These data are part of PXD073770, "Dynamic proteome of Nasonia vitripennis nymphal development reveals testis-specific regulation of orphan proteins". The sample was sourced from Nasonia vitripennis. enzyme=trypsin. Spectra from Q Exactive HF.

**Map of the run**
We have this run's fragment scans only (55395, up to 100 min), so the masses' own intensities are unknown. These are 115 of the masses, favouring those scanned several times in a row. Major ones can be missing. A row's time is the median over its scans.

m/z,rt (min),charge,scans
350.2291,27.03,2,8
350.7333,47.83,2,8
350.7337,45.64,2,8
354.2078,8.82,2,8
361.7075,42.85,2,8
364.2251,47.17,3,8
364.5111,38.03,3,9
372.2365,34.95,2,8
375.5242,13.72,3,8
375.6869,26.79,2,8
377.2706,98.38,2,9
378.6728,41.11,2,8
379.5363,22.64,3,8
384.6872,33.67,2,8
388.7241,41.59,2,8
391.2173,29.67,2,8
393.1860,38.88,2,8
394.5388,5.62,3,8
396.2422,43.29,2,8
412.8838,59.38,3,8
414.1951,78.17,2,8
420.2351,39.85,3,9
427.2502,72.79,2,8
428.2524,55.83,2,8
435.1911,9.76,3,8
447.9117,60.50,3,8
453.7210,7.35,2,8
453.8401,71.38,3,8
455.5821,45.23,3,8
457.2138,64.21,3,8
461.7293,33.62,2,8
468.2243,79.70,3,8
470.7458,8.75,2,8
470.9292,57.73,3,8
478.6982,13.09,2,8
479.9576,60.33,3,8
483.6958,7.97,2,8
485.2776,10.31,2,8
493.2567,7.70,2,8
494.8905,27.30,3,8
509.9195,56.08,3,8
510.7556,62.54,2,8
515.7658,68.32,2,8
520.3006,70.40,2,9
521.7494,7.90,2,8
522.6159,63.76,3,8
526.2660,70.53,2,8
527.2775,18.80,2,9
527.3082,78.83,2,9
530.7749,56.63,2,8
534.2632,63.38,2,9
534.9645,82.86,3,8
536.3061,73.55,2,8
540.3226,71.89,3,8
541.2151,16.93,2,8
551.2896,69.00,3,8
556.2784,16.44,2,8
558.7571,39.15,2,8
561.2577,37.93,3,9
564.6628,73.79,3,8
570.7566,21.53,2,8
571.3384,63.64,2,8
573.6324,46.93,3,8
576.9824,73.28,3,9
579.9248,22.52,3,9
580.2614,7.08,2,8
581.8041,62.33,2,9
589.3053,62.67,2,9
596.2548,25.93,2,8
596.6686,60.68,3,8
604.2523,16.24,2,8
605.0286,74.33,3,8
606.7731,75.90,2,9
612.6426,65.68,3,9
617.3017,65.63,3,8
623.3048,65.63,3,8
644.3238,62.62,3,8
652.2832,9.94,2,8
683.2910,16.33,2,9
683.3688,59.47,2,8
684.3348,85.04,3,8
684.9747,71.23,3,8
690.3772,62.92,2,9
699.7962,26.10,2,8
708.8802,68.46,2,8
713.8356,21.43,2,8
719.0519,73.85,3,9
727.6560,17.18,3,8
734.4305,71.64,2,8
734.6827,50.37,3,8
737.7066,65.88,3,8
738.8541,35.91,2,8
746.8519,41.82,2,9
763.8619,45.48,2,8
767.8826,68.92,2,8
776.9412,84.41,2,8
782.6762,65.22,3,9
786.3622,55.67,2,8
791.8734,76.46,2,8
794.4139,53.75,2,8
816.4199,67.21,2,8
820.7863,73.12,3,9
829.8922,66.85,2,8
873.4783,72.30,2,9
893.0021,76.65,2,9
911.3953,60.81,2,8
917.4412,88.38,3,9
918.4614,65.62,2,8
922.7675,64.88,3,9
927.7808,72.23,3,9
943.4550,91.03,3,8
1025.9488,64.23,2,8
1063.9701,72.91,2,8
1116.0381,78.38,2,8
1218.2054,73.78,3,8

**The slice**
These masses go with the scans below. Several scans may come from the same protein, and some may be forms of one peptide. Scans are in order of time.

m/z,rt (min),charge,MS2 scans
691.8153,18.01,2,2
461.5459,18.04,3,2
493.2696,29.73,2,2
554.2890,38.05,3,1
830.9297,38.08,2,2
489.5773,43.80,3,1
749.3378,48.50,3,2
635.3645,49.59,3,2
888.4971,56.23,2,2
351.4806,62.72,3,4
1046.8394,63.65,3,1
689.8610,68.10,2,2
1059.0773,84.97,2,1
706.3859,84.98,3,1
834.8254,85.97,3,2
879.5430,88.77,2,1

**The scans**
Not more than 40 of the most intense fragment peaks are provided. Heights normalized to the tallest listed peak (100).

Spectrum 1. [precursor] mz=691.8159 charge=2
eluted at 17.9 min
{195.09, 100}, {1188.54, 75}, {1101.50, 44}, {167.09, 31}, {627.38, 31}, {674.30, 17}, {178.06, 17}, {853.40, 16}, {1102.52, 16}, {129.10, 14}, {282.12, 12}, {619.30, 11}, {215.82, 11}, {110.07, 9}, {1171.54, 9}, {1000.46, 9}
Sequence: GHSTFYAYHGSR - fairly confident, 90%
From: Poly [ADP-ribose] polymerase (A0A7M7T8N1)
Fragment assignments:
110.07  immonium H
167.09  a2
195.09  b2
282.12  b3
619.30  y5
853.40  y7
1000.46  y8
1101.50  y9
1188.54  y10

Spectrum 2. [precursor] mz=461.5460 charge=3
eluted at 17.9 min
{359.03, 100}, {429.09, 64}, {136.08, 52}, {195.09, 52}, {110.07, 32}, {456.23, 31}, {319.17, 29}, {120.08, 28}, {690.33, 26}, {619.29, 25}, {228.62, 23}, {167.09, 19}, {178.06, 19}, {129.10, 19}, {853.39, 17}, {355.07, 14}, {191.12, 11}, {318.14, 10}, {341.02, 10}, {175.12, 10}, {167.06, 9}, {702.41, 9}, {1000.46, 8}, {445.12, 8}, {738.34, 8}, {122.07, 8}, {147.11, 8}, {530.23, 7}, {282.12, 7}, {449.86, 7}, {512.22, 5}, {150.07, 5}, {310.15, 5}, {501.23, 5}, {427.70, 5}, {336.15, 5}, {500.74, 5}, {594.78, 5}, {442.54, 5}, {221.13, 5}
The same neutral mass as scan 1, at another charge and at about the same time. Shared peaks include that scan's b2, b3, y5, y7 and y8.
Sequence: GHSTFYAYHGSR - confident, 99%
From: Poly [ADP-ribose] polymerase (A0A7M7T8N1)
Fragment assignments:
110.07  immonium H
120.08  immonium F
136.08  immonium Y
167.09  a2
175.12  y1
195.09  b2
228.62  y4(2+)
282.12  b3
310.15  y5(2+)
318.14  int(STF-H2O)
319.17  y3
336.15  int(STF)
442.54  y11(3+)
456.23  y4
500.74  y8(2+)
501.23  y8(2+)+i
512.22  b5-H2O
530.23  b5
594.78  y10(2+)
619.29  y5
690.33  y6
853.39  y7
1000.46  y8

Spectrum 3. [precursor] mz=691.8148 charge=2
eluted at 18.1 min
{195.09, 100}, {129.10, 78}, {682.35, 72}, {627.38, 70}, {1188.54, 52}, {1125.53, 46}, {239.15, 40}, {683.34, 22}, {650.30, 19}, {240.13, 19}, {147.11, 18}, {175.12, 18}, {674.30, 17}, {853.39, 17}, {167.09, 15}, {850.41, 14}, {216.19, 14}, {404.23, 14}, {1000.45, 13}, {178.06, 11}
Same neutral mass as scan 2, in a different charge state and at about the same time. The peaks in common include scan 2's b2, y1, y7 and y8.
Sequence: GHSTFYAYHGSR - fairly confident, 90%
From: Poly [ADP-ribose] polymerase (A0A7M7T8N1)
Fragment assignments:
167.09  a2
175.12  y1
195.09  b2
853.39  y7
1000.45  y8
1188.54  y10

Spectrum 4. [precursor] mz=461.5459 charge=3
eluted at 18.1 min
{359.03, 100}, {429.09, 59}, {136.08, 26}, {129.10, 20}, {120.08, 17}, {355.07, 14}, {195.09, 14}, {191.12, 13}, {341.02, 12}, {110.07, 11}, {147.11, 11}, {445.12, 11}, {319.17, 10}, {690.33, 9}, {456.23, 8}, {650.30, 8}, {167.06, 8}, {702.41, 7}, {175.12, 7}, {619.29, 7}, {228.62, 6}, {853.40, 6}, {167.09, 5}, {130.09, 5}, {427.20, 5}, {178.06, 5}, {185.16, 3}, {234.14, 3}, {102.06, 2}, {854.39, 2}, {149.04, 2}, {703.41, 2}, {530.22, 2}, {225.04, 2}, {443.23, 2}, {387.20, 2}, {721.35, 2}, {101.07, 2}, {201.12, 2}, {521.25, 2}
Same precursor as scan 2 and at about the same time. Shared peaks include scan 2's b2, y1, y3, y4, y4(2+), y5, y6 and y7.
Sequence: GHSTFYAYHGSR - confident, 99%
From: Poly [ADP-ribose] polymerase (A0A7M7T8N1)
Fragment assignments:
110.07  immonium H
120.08  immonium F
136.08  immonium Y
167.09  a2
175.12  y1
195.09  b2
228.62  y4(2+)
319.17  y3
427.20  y7(2+)
456.23  y4
619.29  y5
690.33  y6
853.40  y7

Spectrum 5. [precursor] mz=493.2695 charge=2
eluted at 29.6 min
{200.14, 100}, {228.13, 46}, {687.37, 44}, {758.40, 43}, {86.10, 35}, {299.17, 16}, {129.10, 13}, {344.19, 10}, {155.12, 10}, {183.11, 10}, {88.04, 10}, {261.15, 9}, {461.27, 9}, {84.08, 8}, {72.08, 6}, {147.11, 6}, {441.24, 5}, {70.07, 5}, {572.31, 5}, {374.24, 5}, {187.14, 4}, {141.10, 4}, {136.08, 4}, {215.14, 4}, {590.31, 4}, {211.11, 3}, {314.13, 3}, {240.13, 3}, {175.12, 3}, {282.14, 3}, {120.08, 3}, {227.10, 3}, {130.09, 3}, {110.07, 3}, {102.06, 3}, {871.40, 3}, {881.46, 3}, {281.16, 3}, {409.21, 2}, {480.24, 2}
Sequence: NIAPESIGGK - confident, 99%
From: Poly [ADP-ribose] polymerase (A0A7M7T8N1)
Fragment assignments:
70.07  immonium P
84.08  immonium K-NH3
86.10  immonium L/I
102.06  immonium E
129.10  y1-H2O
130.09  y1-NH3
147.11  y1
200.14  a2
211.11  b2-NH3
227.10  int(PE)
228.13  b2
261.15  y3
281.16  b3-H2O
282.14  b3-NH3
299.17  b3
314.13  int(PES)
344.19  y7(2+)
374.24  y4
461.27  y5
590.31  y6
687.37  y7
758.40  y8

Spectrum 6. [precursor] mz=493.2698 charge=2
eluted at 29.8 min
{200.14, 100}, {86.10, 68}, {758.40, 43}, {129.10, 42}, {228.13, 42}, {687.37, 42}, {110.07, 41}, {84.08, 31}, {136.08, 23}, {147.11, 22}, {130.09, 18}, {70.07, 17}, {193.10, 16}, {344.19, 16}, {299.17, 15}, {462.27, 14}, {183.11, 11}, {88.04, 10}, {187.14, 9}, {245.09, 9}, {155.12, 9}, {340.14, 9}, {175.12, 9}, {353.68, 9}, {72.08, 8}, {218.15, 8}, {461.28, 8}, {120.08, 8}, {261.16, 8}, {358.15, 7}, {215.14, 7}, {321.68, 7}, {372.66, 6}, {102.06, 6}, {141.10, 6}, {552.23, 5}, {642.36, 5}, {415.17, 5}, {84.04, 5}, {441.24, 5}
The same precursor as scan 5 and at about the same time. Recurring here: that scan's b2, b3, y1, y3, y7, y7(2+) and y8.
Sequence: NIAPESIGGK - confident, 99%
From: Poly [ADP-ribose] polymerase (A0A7M7T8N1)
Fragment assignments:
70.07  immonium P
84.04  immonium E-H2O
84.08  immonium K-NH3
86.10  immonium L/I
102.06  immonium E
129.10  y1-H2O
130.09  y1-NH3
147.11  y1
200.14  a2
228.13  b2
261.16  y3
299.17  b3
344.19  y7(2+)
687.37  y7
758.40  y8

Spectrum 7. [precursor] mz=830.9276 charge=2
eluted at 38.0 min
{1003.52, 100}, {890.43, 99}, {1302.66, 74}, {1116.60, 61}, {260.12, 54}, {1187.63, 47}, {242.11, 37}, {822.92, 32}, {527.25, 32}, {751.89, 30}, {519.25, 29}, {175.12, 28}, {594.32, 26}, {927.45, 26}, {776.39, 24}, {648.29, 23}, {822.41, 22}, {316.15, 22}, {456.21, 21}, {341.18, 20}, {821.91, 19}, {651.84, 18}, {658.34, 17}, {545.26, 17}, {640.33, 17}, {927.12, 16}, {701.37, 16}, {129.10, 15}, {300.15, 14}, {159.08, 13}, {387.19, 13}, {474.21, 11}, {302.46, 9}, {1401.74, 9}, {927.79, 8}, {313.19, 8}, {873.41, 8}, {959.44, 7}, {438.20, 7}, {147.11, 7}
Sequence: SATVDALINKENTER - confident, 99%
From: Poly [ADP-ribose] polymerase (A0A7M7T8N1)
Fragment assignments:
159.08  b2
175.12  y1
242.11  b3-H2O
260.12  b3
300.15  int(DAL)
316.15  int(TVD)
341.18  b4-H2O
387.19  int(ATVD)
456.21  b5-H2O
474.21  b5
519.25  y4
527.25  b6-H2O
545.26  b6
594.32  y10(2+)
640.33  b7-H2O
648.29  y5
651.84  y11(2+)
658.34  b7
701.37  y12(2+)
751.89  y13(2+)
776.39  y6
821.91  prec-H2O(2+)
822.41  prec-NH3(2+)
873.41  y7-NH3
890.43  y7
1003.52  y8
1116.60  y9
1187.63  y10
1302.66  y11
1401.74  y12

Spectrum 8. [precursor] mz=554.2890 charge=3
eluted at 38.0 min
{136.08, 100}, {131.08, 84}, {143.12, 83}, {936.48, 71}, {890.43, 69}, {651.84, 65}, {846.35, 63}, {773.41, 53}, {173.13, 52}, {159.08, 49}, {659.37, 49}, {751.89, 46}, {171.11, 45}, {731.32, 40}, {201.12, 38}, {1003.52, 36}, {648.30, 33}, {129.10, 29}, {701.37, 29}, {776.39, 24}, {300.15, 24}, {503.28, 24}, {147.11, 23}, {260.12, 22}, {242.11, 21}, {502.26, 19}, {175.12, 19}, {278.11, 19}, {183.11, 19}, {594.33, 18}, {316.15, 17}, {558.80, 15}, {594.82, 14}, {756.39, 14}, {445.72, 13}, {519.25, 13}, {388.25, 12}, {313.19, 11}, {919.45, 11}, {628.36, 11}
The same neutral mass as scan 7, in a different charge state and at about the same time. Shared peaks include scan 7's y5, y6, y7, y8, y10(2+), y11(2+), y12(2+) and y13(2+).
Sequence: SATVDALINKENTER - confident, 99%
From: Poly [ADP-ribose] polymerase (A0A7M7T8N1)
Fragment assignments:
131.08  a2
159.08  b2
173.13  int(TV-CO)
175.12  y1
183.11  int(TV-H2O)
201.12  int(TV)
242.11  b3-H2O
260.12  b3
300.15  int(DAL)
316.15  int(TVD)
445.72  y7(2+)
502.26  y8(2+)
519.25  y4
558.80  y9(2+)
594.33  y10(2+)
648.30  y5
651.84  y11(2+)
701.37  y12(2+)
751.89  y13(2+)
776.39  y6
890.43  y7
1003.52  y8
Another precursor seems to contribute: AVYNGVDQLK (2+, m/z 553.80): y1 147.11, b2 171.11, y3 388.25, y4 503.28, y6 659.37, y7 773.41, y8 936.48

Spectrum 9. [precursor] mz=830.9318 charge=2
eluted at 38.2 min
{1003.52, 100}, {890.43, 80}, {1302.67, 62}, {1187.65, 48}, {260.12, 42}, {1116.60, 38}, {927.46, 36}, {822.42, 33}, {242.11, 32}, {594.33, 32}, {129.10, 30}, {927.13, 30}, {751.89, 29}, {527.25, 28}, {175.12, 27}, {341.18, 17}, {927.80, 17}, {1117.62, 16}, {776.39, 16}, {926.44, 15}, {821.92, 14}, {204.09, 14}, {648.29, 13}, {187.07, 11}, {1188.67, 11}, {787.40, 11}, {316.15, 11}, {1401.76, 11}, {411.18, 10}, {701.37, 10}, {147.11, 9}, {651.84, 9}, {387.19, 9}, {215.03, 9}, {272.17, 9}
Same neutral mass as scan 8, at another charge and at about the same time. Shared peaks include scan 8's y5, y6, y7, y8, y10(2+), y11(2+), y12(2+) and y13(2+).
Sequence: SATVDALINKENTER - confident, 99%
From: Poly [ADP-ribose] polymerase (A0A7M7T8N1)
Fragment assignments:
175.12  y1
187.07  int(DA)
242.11  b3-H2O
260.12  b3
316.15  int(TVD)
341.18  b4-H2O
387.19  int(ATVD)
527.25  b6-H2O
594.33  y10(2+)
648.29  y5
651.84  y11(2+)
701.37  y12(2+)
751.89  y13(2+)
776.39  y6
787.40  y14(2+)
821.92  prec-H2O(2+)
822.42  prec-NH3(2+)
890.43  y7
1003.52  y8
1116.60  y9
1187.65  y10
1302.67  y11
1401.76  y12

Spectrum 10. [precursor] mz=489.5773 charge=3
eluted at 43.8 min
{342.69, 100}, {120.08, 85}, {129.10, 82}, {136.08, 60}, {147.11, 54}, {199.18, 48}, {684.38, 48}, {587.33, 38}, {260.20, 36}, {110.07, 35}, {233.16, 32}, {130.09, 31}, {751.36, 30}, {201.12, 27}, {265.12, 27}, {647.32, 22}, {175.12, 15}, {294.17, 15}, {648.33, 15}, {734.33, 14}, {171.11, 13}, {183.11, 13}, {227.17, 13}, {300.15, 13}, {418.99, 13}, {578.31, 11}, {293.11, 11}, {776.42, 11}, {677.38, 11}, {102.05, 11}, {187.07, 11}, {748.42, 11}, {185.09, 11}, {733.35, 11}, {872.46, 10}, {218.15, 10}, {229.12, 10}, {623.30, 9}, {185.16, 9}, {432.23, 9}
Sequence: TPTKFDEC(+57.02)LDIK - fairly confident, 90%
From: Poly [ADP-ribose] polymerase (A0A7M7T8N1)
Fragment assignments:
102.05  immonium E
120.08  immonium F
129.10  y1-H2O
130.09  y1-NH3
147.11  y1
171.11  a2
260.20  y2
300.15  b3
648.33  y5

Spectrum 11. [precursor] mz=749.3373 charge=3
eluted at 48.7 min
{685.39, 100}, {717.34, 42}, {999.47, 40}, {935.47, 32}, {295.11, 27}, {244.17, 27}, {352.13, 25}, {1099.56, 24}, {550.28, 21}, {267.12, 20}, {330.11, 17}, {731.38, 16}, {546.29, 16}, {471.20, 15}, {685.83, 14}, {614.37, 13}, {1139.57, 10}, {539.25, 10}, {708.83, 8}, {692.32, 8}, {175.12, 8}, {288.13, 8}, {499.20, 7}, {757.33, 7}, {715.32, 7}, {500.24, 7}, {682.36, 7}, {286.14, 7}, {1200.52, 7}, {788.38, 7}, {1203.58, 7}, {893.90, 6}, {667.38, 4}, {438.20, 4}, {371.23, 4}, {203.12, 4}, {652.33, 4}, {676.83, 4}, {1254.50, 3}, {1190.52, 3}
Sequence: QAM(+15.99)LC(+57.02)ILAENC(+57.02)DEPM(+15.99)YKK - tentative, 60%
From: 40S ribosomal protein S12 (100114141, A0A7M7LM97), if the peptide is right
Fragment assignments:
330.11  b3-NH3
682.36  y5
715.32  b6-H2O
757.33  y12(2+)
893.90  y14(2+)
1200.52  y9

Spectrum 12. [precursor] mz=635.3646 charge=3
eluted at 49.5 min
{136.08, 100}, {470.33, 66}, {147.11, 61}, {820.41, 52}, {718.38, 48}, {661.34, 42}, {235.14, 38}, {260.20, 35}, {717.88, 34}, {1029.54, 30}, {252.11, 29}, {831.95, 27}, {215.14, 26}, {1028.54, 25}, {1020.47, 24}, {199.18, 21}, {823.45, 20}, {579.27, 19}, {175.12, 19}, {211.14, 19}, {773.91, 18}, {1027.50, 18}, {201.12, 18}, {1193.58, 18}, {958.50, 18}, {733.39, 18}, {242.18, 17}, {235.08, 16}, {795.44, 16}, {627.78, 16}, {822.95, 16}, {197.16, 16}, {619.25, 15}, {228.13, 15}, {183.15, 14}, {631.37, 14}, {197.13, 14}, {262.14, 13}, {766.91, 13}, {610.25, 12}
Sequence: KLVQALC(+57.02)NEHQIPLIK - fairly confident, 90%
From: 40S ribosomal protein S12 (100114141, A0A7M7LM97)
Fragment assignments:
147.11  y1
242.18  b2
260.20  y2
470.33  y4
661.34  b11(2+)
717.88  b12(2+)
718.38  y12(2+)
773.91  y13-NH3(2+)
822.95  b14(2+)
823.45  b14(2+)+i
831.95  y14(2+)

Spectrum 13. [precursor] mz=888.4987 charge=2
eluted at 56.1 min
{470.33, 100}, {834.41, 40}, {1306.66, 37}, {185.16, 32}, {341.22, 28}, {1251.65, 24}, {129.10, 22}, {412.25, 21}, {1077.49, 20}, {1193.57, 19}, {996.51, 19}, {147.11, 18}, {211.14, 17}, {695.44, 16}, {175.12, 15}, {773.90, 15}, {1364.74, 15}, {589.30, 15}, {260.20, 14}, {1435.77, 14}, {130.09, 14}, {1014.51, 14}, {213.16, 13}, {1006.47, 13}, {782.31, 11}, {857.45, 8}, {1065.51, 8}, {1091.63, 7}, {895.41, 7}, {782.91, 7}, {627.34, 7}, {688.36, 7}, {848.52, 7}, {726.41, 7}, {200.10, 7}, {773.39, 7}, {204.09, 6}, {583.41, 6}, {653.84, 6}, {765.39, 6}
Against scan 12, the neutral mass is about 128.09 Da lighter. Recurring here: that scan's y1, y2 and y4. Shifted by that mass, divided by the ion's charge: scan 12's b12(2+) to 653.84 (b11(2+) here).
Sequence: LVQALC(+57.02)NEHQIPLIK - confident, 99%
From: 40S ribosomal protein S12 (100114141, A0A7M7LM97)
Fragment assignments:
129.10  y1-H2O
130.09  y1-NH3
147.11  y1
185.16  a2
200.10  int(QA)
211.14  int(IP)
213.16  b2
260.20  y2
341.22  b3
412.25  b4
470.33  y4
583.41  y5
653.84  b11(2+)
773.90  y13-NH3(2+)
1065.51  b9
1193.57  b10
1251.65  y10
1306.66  b11
1364.74  y11
1435.77  y12
Another precursor seems to contribute: LRDIEVMC(+57.02)QEC(+57.02)DNSESPPIIQK (3+, m/z 887.75): b5 627.34, y6 695.44, b6 726.41, b7 857.45

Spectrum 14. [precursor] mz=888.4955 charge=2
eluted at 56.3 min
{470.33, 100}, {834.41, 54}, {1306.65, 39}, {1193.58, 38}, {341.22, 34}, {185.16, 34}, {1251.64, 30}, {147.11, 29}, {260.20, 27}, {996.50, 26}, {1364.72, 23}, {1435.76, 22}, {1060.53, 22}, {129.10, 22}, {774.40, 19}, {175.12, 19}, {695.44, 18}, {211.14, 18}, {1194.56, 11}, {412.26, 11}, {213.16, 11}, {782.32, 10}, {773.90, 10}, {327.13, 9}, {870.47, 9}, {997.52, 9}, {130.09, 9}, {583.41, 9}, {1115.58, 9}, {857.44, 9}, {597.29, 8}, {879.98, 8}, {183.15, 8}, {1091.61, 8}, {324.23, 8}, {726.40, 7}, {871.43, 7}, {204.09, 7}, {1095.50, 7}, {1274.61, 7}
The same precursor as scan 13 and at about the same time. Recurring here: that scan's b11, y1, y2, y4, y5, y10, y11 and y12.
Sequence: LVQALC(+57.02)NEHQIPLIK - confident, 99%
From: 40S ribosomal protein S12 (100114141, A0A7M7LM97)
Fragment assignments:
129.10  y1-H2O
130.09  y1-NH3
147.11  y1
183.15  int(IP-CO)
185.16  a2
211.14  int(IP)
213.16  b2
260.20  y2
324.23  int(IPL)
341.22  b3
412.26  b4
470.33  y4
583.41  y5
597.29  b10(2+)
773.90  y13-NH3(2+)
774.40  y13-NH3(2+)+i
879.98  prec-NH3(2+)
1091.61  y9
1193.58  b10
1251.64  y10
1306.65  b11
1364.72  y11
1435.76  y12

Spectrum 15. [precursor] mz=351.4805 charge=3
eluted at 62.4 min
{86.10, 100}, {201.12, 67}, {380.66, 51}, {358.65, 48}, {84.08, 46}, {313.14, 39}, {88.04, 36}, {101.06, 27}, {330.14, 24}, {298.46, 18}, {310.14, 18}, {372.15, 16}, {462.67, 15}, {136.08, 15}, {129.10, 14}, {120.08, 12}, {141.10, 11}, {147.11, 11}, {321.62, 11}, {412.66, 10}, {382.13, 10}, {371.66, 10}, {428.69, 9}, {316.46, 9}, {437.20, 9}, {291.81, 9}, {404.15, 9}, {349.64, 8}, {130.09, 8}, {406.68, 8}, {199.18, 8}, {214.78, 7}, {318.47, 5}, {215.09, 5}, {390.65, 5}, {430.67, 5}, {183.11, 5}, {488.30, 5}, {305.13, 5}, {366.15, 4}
Sequence: not identified

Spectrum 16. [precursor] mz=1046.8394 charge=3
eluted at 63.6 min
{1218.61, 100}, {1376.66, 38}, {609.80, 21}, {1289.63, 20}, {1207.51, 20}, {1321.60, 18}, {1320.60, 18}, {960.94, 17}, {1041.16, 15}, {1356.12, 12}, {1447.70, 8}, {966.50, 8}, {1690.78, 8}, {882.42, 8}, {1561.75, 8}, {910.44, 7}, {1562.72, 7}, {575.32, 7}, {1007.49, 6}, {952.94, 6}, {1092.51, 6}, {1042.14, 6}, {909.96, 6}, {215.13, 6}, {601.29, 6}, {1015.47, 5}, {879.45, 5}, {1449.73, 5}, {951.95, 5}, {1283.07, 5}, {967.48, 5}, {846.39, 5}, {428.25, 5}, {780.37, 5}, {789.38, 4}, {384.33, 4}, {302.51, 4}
Sequence: TPTKFDEC(+57.02)LDIKENASAPNQSEFEVLR - fairly confident, 90%
From: Poly [ADP-ribose] polymerase (A0A7M7T8N1)
Fragment assignments:
428.25  b4
575.32  b5
601.29  y10-NH3(2+)
609.80  y10(2+)
780.37  b13-H2O(2+)
789.38  b13(2+)
846.39  b14(2+)
879.45  y7
909.96  y16(2+)
951.95  b17-H2O(2+)
960.94  b17(2+)
966.50  y17(2+)
1007.49  y8
1015.47  y18-NH3(2+)
1041.16  prec-NH3(3+)
1092.51  b9
1207.51  b10
1218.61  y10
1289.63  y11
1320.60  b11
1321.60  b11+i
1356.12  y23(2+)
1376.66  y12
1447.70  y13
1561.75  y14
1690.78  y15

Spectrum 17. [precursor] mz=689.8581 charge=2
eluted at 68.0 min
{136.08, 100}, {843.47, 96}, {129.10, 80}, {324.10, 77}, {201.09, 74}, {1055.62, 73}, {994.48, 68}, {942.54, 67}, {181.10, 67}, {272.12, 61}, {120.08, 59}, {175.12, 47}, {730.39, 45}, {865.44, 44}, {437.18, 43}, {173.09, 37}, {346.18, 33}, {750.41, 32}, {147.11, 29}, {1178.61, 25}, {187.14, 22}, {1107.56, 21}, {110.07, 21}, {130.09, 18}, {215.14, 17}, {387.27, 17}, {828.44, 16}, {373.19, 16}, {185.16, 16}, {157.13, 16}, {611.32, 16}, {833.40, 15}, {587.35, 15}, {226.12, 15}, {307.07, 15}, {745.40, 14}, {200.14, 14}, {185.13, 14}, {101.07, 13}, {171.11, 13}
Sequence: YC(+57.02)LVLNNDLVR - confident, 99%
From: Poly [ADP-ribose] polymerase (A0A7M7T8N1)
Fragment assignments:
136.08  immonium Y
175.12  y1
324.10  b2
373.19  int(C(+57.02)LV)
387.27  y3
437.18  b3
730.39  y6
843.47  y7
942.54  y8
1055.62  y9

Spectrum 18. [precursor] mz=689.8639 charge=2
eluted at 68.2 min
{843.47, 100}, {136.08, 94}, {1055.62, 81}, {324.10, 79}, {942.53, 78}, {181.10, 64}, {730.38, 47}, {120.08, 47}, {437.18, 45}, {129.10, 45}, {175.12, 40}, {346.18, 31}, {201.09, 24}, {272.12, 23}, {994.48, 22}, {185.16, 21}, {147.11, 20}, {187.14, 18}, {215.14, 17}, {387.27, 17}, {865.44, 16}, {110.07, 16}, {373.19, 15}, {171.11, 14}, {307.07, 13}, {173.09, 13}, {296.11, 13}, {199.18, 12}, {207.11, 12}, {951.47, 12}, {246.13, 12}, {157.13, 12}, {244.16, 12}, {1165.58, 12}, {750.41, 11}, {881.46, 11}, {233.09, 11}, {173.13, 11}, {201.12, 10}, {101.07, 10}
The same precursor as scan 17 and at about the same time. Shared peaks include scan 17's b2, b3, y1, y3, y6, y7, y8 and y9.
Sequence: YC(+57.02)LVLNNDLVR - confident, 99%
From: Poly [ADP-ribose] polymerase (A0A7M7T8N1)
Fragment assignments:
136.08  immonium Y
175.12  y1
296.11  a2
324.10  b2
373.19  int(C(+57.02)LV)
387.27  y3
437.18  b3
730.38  y6
843.47  y7
942.53  y8
1055.62  y9

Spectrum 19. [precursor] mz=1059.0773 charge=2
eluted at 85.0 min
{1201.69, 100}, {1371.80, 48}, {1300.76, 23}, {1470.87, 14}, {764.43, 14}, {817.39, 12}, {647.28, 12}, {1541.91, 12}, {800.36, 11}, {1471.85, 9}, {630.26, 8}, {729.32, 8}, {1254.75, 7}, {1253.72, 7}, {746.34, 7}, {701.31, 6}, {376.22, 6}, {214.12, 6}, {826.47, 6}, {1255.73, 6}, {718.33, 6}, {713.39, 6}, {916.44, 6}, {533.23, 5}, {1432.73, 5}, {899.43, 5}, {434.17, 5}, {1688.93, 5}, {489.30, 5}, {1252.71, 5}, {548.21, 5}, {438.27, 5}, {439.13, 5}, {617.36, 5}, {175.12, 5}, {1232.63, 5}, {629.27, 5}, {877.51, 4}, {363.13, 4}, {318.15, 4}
Sequence: VNSQM(+15.99)AVAVPNLIFQIASAK - confident, 99%
From: Poly [ADP-ribose] polymerase (A0A7M7T8N1)
Fragment assignments:
214.12  b2
318.15  int(M(+15.99)AV)
363.13  int(SQM(+15.99))
376.22  y4
434.17  int(SQM(+15.99)A)
438.27  int(PNLI)
489.30  y5
617.36  y6
629.27  b6-H2O
630.26  b6-NH3
647.28  b6
713.39  int(PNLIFQ)
729.32  b7-NH3
746.34  b7
764.43  y7
800.36  b8-NH3
817.39  b8
877.51  y8
899.43  b9-NH3
916.44  b9
1201.69  y11
1300.76  y12
1371.80  y13
1470.87  y14
1541.91  y15
1688.93  y16

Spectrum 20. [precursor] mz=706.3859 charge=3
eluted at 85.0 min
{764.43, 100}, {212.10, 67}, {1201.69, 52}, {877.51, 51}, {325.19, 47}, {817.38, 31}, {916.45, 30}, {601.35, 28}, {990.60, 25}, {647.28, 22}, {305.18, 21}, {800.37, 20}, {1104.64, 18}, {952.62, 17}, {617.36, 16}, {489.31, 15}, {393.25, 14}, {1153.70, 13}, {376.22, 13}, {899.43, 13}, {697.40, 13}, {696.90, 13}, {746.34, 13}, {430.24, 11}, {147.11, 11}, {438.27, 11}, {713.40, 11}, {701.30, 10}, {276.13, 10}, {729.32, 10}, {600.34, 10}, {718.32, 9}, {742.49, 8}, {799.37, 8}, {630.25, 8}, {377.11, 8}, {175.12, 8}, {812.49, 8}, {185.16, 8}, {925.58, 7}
The same neutral mass as scan 19, in a different charge state and at about the same time. Shared peaks include that scan's b8, b9, y4, y5, y6, y7, y8 and y11.
Sequence: VNSQM(+15.99)AVAVPNLIFQIASAK - confident, 99%
From: Poly [ADP-ribose] polymerase (A0A7M7T8N1)
Fragment assignments:
147.11  y1
212.10  int(PN)
276.13  int(FQ)
305.18  y3
325.19  int(PNL)
376.22  y4
438.27  int(PNLI)
489.31  y5
600.34  y6-NH3
601.35  y11(2+)
617.36  y6
630.25  b6-NH3
647.28  b6
729.32  b7-NH3
746.34  b7
764.43  y7
800.37  b8-NH3
817.38  b8
877.51  y8
899.43  b9-NH3
916.45  b9
990.60  y9
1104.64  y10
1201.69  y11

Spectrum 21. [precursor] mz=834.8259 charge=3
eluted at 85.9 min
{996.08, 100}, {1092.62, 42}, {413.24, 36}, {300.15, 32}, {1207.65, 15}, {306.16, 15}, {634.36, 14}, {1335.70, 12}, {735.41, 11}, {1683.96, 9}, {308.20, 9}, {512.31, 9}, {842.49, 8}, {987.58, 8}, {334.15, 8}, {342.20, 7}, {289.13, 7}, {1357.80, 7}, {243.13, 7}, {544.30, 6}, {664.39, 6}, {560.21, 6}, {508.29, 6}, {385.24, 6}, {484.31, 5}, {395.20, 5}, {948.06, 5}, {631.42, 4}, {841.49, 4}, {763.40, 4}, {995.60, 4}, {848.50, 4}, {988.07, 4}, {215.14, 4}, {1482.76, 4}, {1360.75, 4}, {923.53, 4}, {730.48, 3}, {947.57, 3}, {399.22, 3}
Sequence: AVELVPPLPIIVQELKEPNIYK - fairly confident, 90%
From: Poly [ADP-ribose] polymerase (A0A7M7T8N1)
Fragment assignments:
215.14  int(EL-CO)
243.13  int(EL)
300.15  b3
308.20  int(PPL)
342.20  int(VEL)
385.24  a4
413.24  b4
484.31  a5
512.31  b5
631.42  int(PPLPII)
634.36  y5
763.40  y6
842.49  y14(2+)
987.58  y17-NH3(2+)
996.08  y17(2+)
1360.75  y11
1683.96  y14

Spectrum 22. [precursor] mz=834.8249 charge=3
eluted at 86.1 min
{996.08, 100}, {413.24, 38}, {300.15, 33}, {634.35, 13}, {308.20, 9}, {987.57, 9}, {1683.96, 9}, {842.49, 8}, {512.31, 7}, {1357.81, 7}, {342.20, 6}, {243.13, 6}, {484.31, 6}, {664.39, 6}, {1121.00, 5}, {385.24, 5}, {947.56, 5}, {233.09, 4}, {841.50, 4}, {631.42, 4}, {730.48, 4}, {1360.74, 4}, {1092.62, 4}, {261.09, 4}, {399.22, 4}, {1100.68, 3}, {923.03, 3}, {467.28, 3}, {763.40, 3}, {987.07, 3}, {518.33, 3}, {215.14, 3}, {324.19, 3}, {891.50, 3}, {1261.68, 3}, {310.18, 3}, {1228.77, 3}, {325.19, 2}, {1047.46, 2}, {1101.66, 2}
The same precursor as scan 21 and at about the same time. Recurring here: scan 21's b4, b5, y5, y6, y11, y14, y14(2+) and y17(2+).
Sequence: AVELVPPLPIIVQELKEPNIYK - confident, 99%
From: Poly [ADP-ribose] polymerase (A0A7M7T8N1)
Fragment assignments:
215.14  int(EL-CO)
243.13  int(EL)
300.15  b3
308.20  int(PPL)
310.18  y2
324.19  int(VEL-H2O)
342.20  int(VEL)
385.24  a4
413.24  b4
484.31  a5
512.31  b5
518.33  int(PPLPI)
631.42  int(PPLPII)
634.35  y5
763.40  y6
842.49  y14(2+)
891.50  y7
947.56  y16(2+)
987.07  y17-H2O(2+)
987.57  y17-NH3(2+)
996.08  y17(2+)
1261.68  y10
1360.74  y11
1683.96  y14

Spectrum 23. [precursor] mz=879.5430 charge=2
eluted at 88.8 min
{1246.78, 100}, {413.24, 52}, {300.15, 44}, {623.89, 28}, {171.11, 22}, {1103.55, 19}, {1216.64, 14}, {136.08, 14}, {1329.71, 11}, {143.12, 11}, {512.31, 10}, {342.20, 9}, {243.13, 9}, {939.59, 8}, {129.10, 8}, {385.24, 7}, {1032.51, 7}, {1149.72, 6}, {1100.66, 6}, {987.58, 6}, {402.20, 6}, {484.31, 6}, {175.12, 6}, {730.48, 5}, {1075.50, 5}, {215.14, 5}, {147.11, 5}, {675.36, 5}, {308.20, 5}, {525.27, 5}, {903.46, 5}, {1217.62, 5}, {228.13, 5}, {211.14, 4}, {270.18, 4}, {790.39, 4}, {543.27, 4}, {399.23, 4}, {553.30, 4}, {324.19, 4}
Relative to scan 22, the neutral mass is about 744.38 Da lighter. The peaks in common include scan 22's b3, b4 and b5. Moved by the same mass, divided by the ion's charge: scan 22's y7 to 147.11 (y1 here), y14 to 939.59 (y8 here), y17(2+) to 623.89 (y11(2+) here).
Sequence: AVELVPPLPIIVQELK - fairly confident, 90%
From: Poly [ADP-ribose] polymerase (A0A7M7T8N1)
Fragment assignments:
129.10  y1-H2O
143.12  a2
147.11  y1
171.11  b2
211.14  int(PL)
215.14  int(EL-CO)
228.13  int(VQ)
243.13  int(EL)
300.15  b3
308.20  int(PPL)
324.19  int(VEL-H2O)
342.20  int(VEL)
385.24  a4
413.24  b4
484.31  a5
512.31  b5
623.89  y11(2+)
939.59  y8
1149.72  y10
1246.78  y11

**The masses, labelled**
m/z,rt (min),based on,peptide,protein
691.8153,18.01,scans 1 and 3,GHSTFYAYHGSR,Poly [ADP-ribose] polymerase (A0A7M7T8N1)
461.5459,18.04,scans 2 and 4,GHSTFYAYHGSR,Poly [ADP-ribose] polymerase (A0A7M7T8N1)
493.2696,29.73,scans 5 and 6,NIAPESIGGK,Poly [ADP-ribose] polymerase (A0A7M7T8N1)
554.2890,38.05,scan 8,SATVDALINKENTER,Poly [ADP-ribose] polymerase (A0A7M7T8N1)
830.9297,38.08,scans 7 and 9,SATVDALINKENTER,Poly [ADP-ribose] polymerase (A0A7M7T8N1)
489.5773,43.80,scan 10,TPTKFDEC(+57.02)LDIK,Poly [ADP-ribose] polymerase (A0A7M7T8N1)
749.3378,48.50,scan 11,QAM(+15.99)LC(+57.02)ILAENC(+57.02)DEPM(+15.99)YKK (uncertain),"40S ribosomal protein S12 (A0A7M7LM97), if the peptide is right"
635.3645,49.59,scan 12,KLVQALC(+57.02)NEHQIPLIK,40S ribosomal protein S12 (A0A7M7LM97)
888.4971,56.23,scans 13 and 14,LVQALC(+57.02)NEHQIPLIK,40S ribosomal protein S12 (A0A7M7LM97)
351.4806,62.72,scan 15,unknown,-
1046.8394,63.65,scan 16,TPTKFDEC(+57.02)LDIKENASAPNQSEFEVLR,Poly [ADP-ribose] polymerase (A0A7M7T8N1)
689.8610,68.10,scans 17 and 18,YC(+57.02)LVLNNDLVR,Poly [ADP-ribose] polymerase (A0A7M7T8N1)
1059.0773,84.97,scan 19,VNSQM(+15.99)AVAVPNLIFQIASAK,Poly [ADP-ribose] polymerase (A0A7M7T8N1)
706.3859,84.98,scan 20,VNSQM(+15.99)AVAVPNLIFQIASAK,Poly [ADP-ribose] polymerase (A0A7M7T8N1)
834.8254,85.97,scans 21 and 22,AVELVPPLPIIVQELKEPNIYK,Poly [ADP-ribose] polymerase (A0A7M7T8N1)
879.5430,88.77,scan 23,AVELVPPLPIIVQELK,Poly [ADP-ribose] polymerase (A0A7M7T8N1)

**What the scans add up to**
- Scans 1, 2, 3, 4, 5, 6, 7, 8, 9, 10, 16, 17, 18, 19, 20, 21, 22 and 23: 9 peptides of Poly [ADP-ribose] polymerase (A0A7M7T8N1). These scans cover residues 7-48, 105-126, 162-181, 195-206, 285-294 and 299-309 of its 376 residues.
- Scans 12, 13 and 14: 2 peptides of 40S ribosomal protein S12 (100114141, A0A7M7LM97). These scans cover residues 69-84 of its 140 residues. Scan 11 may belong here too.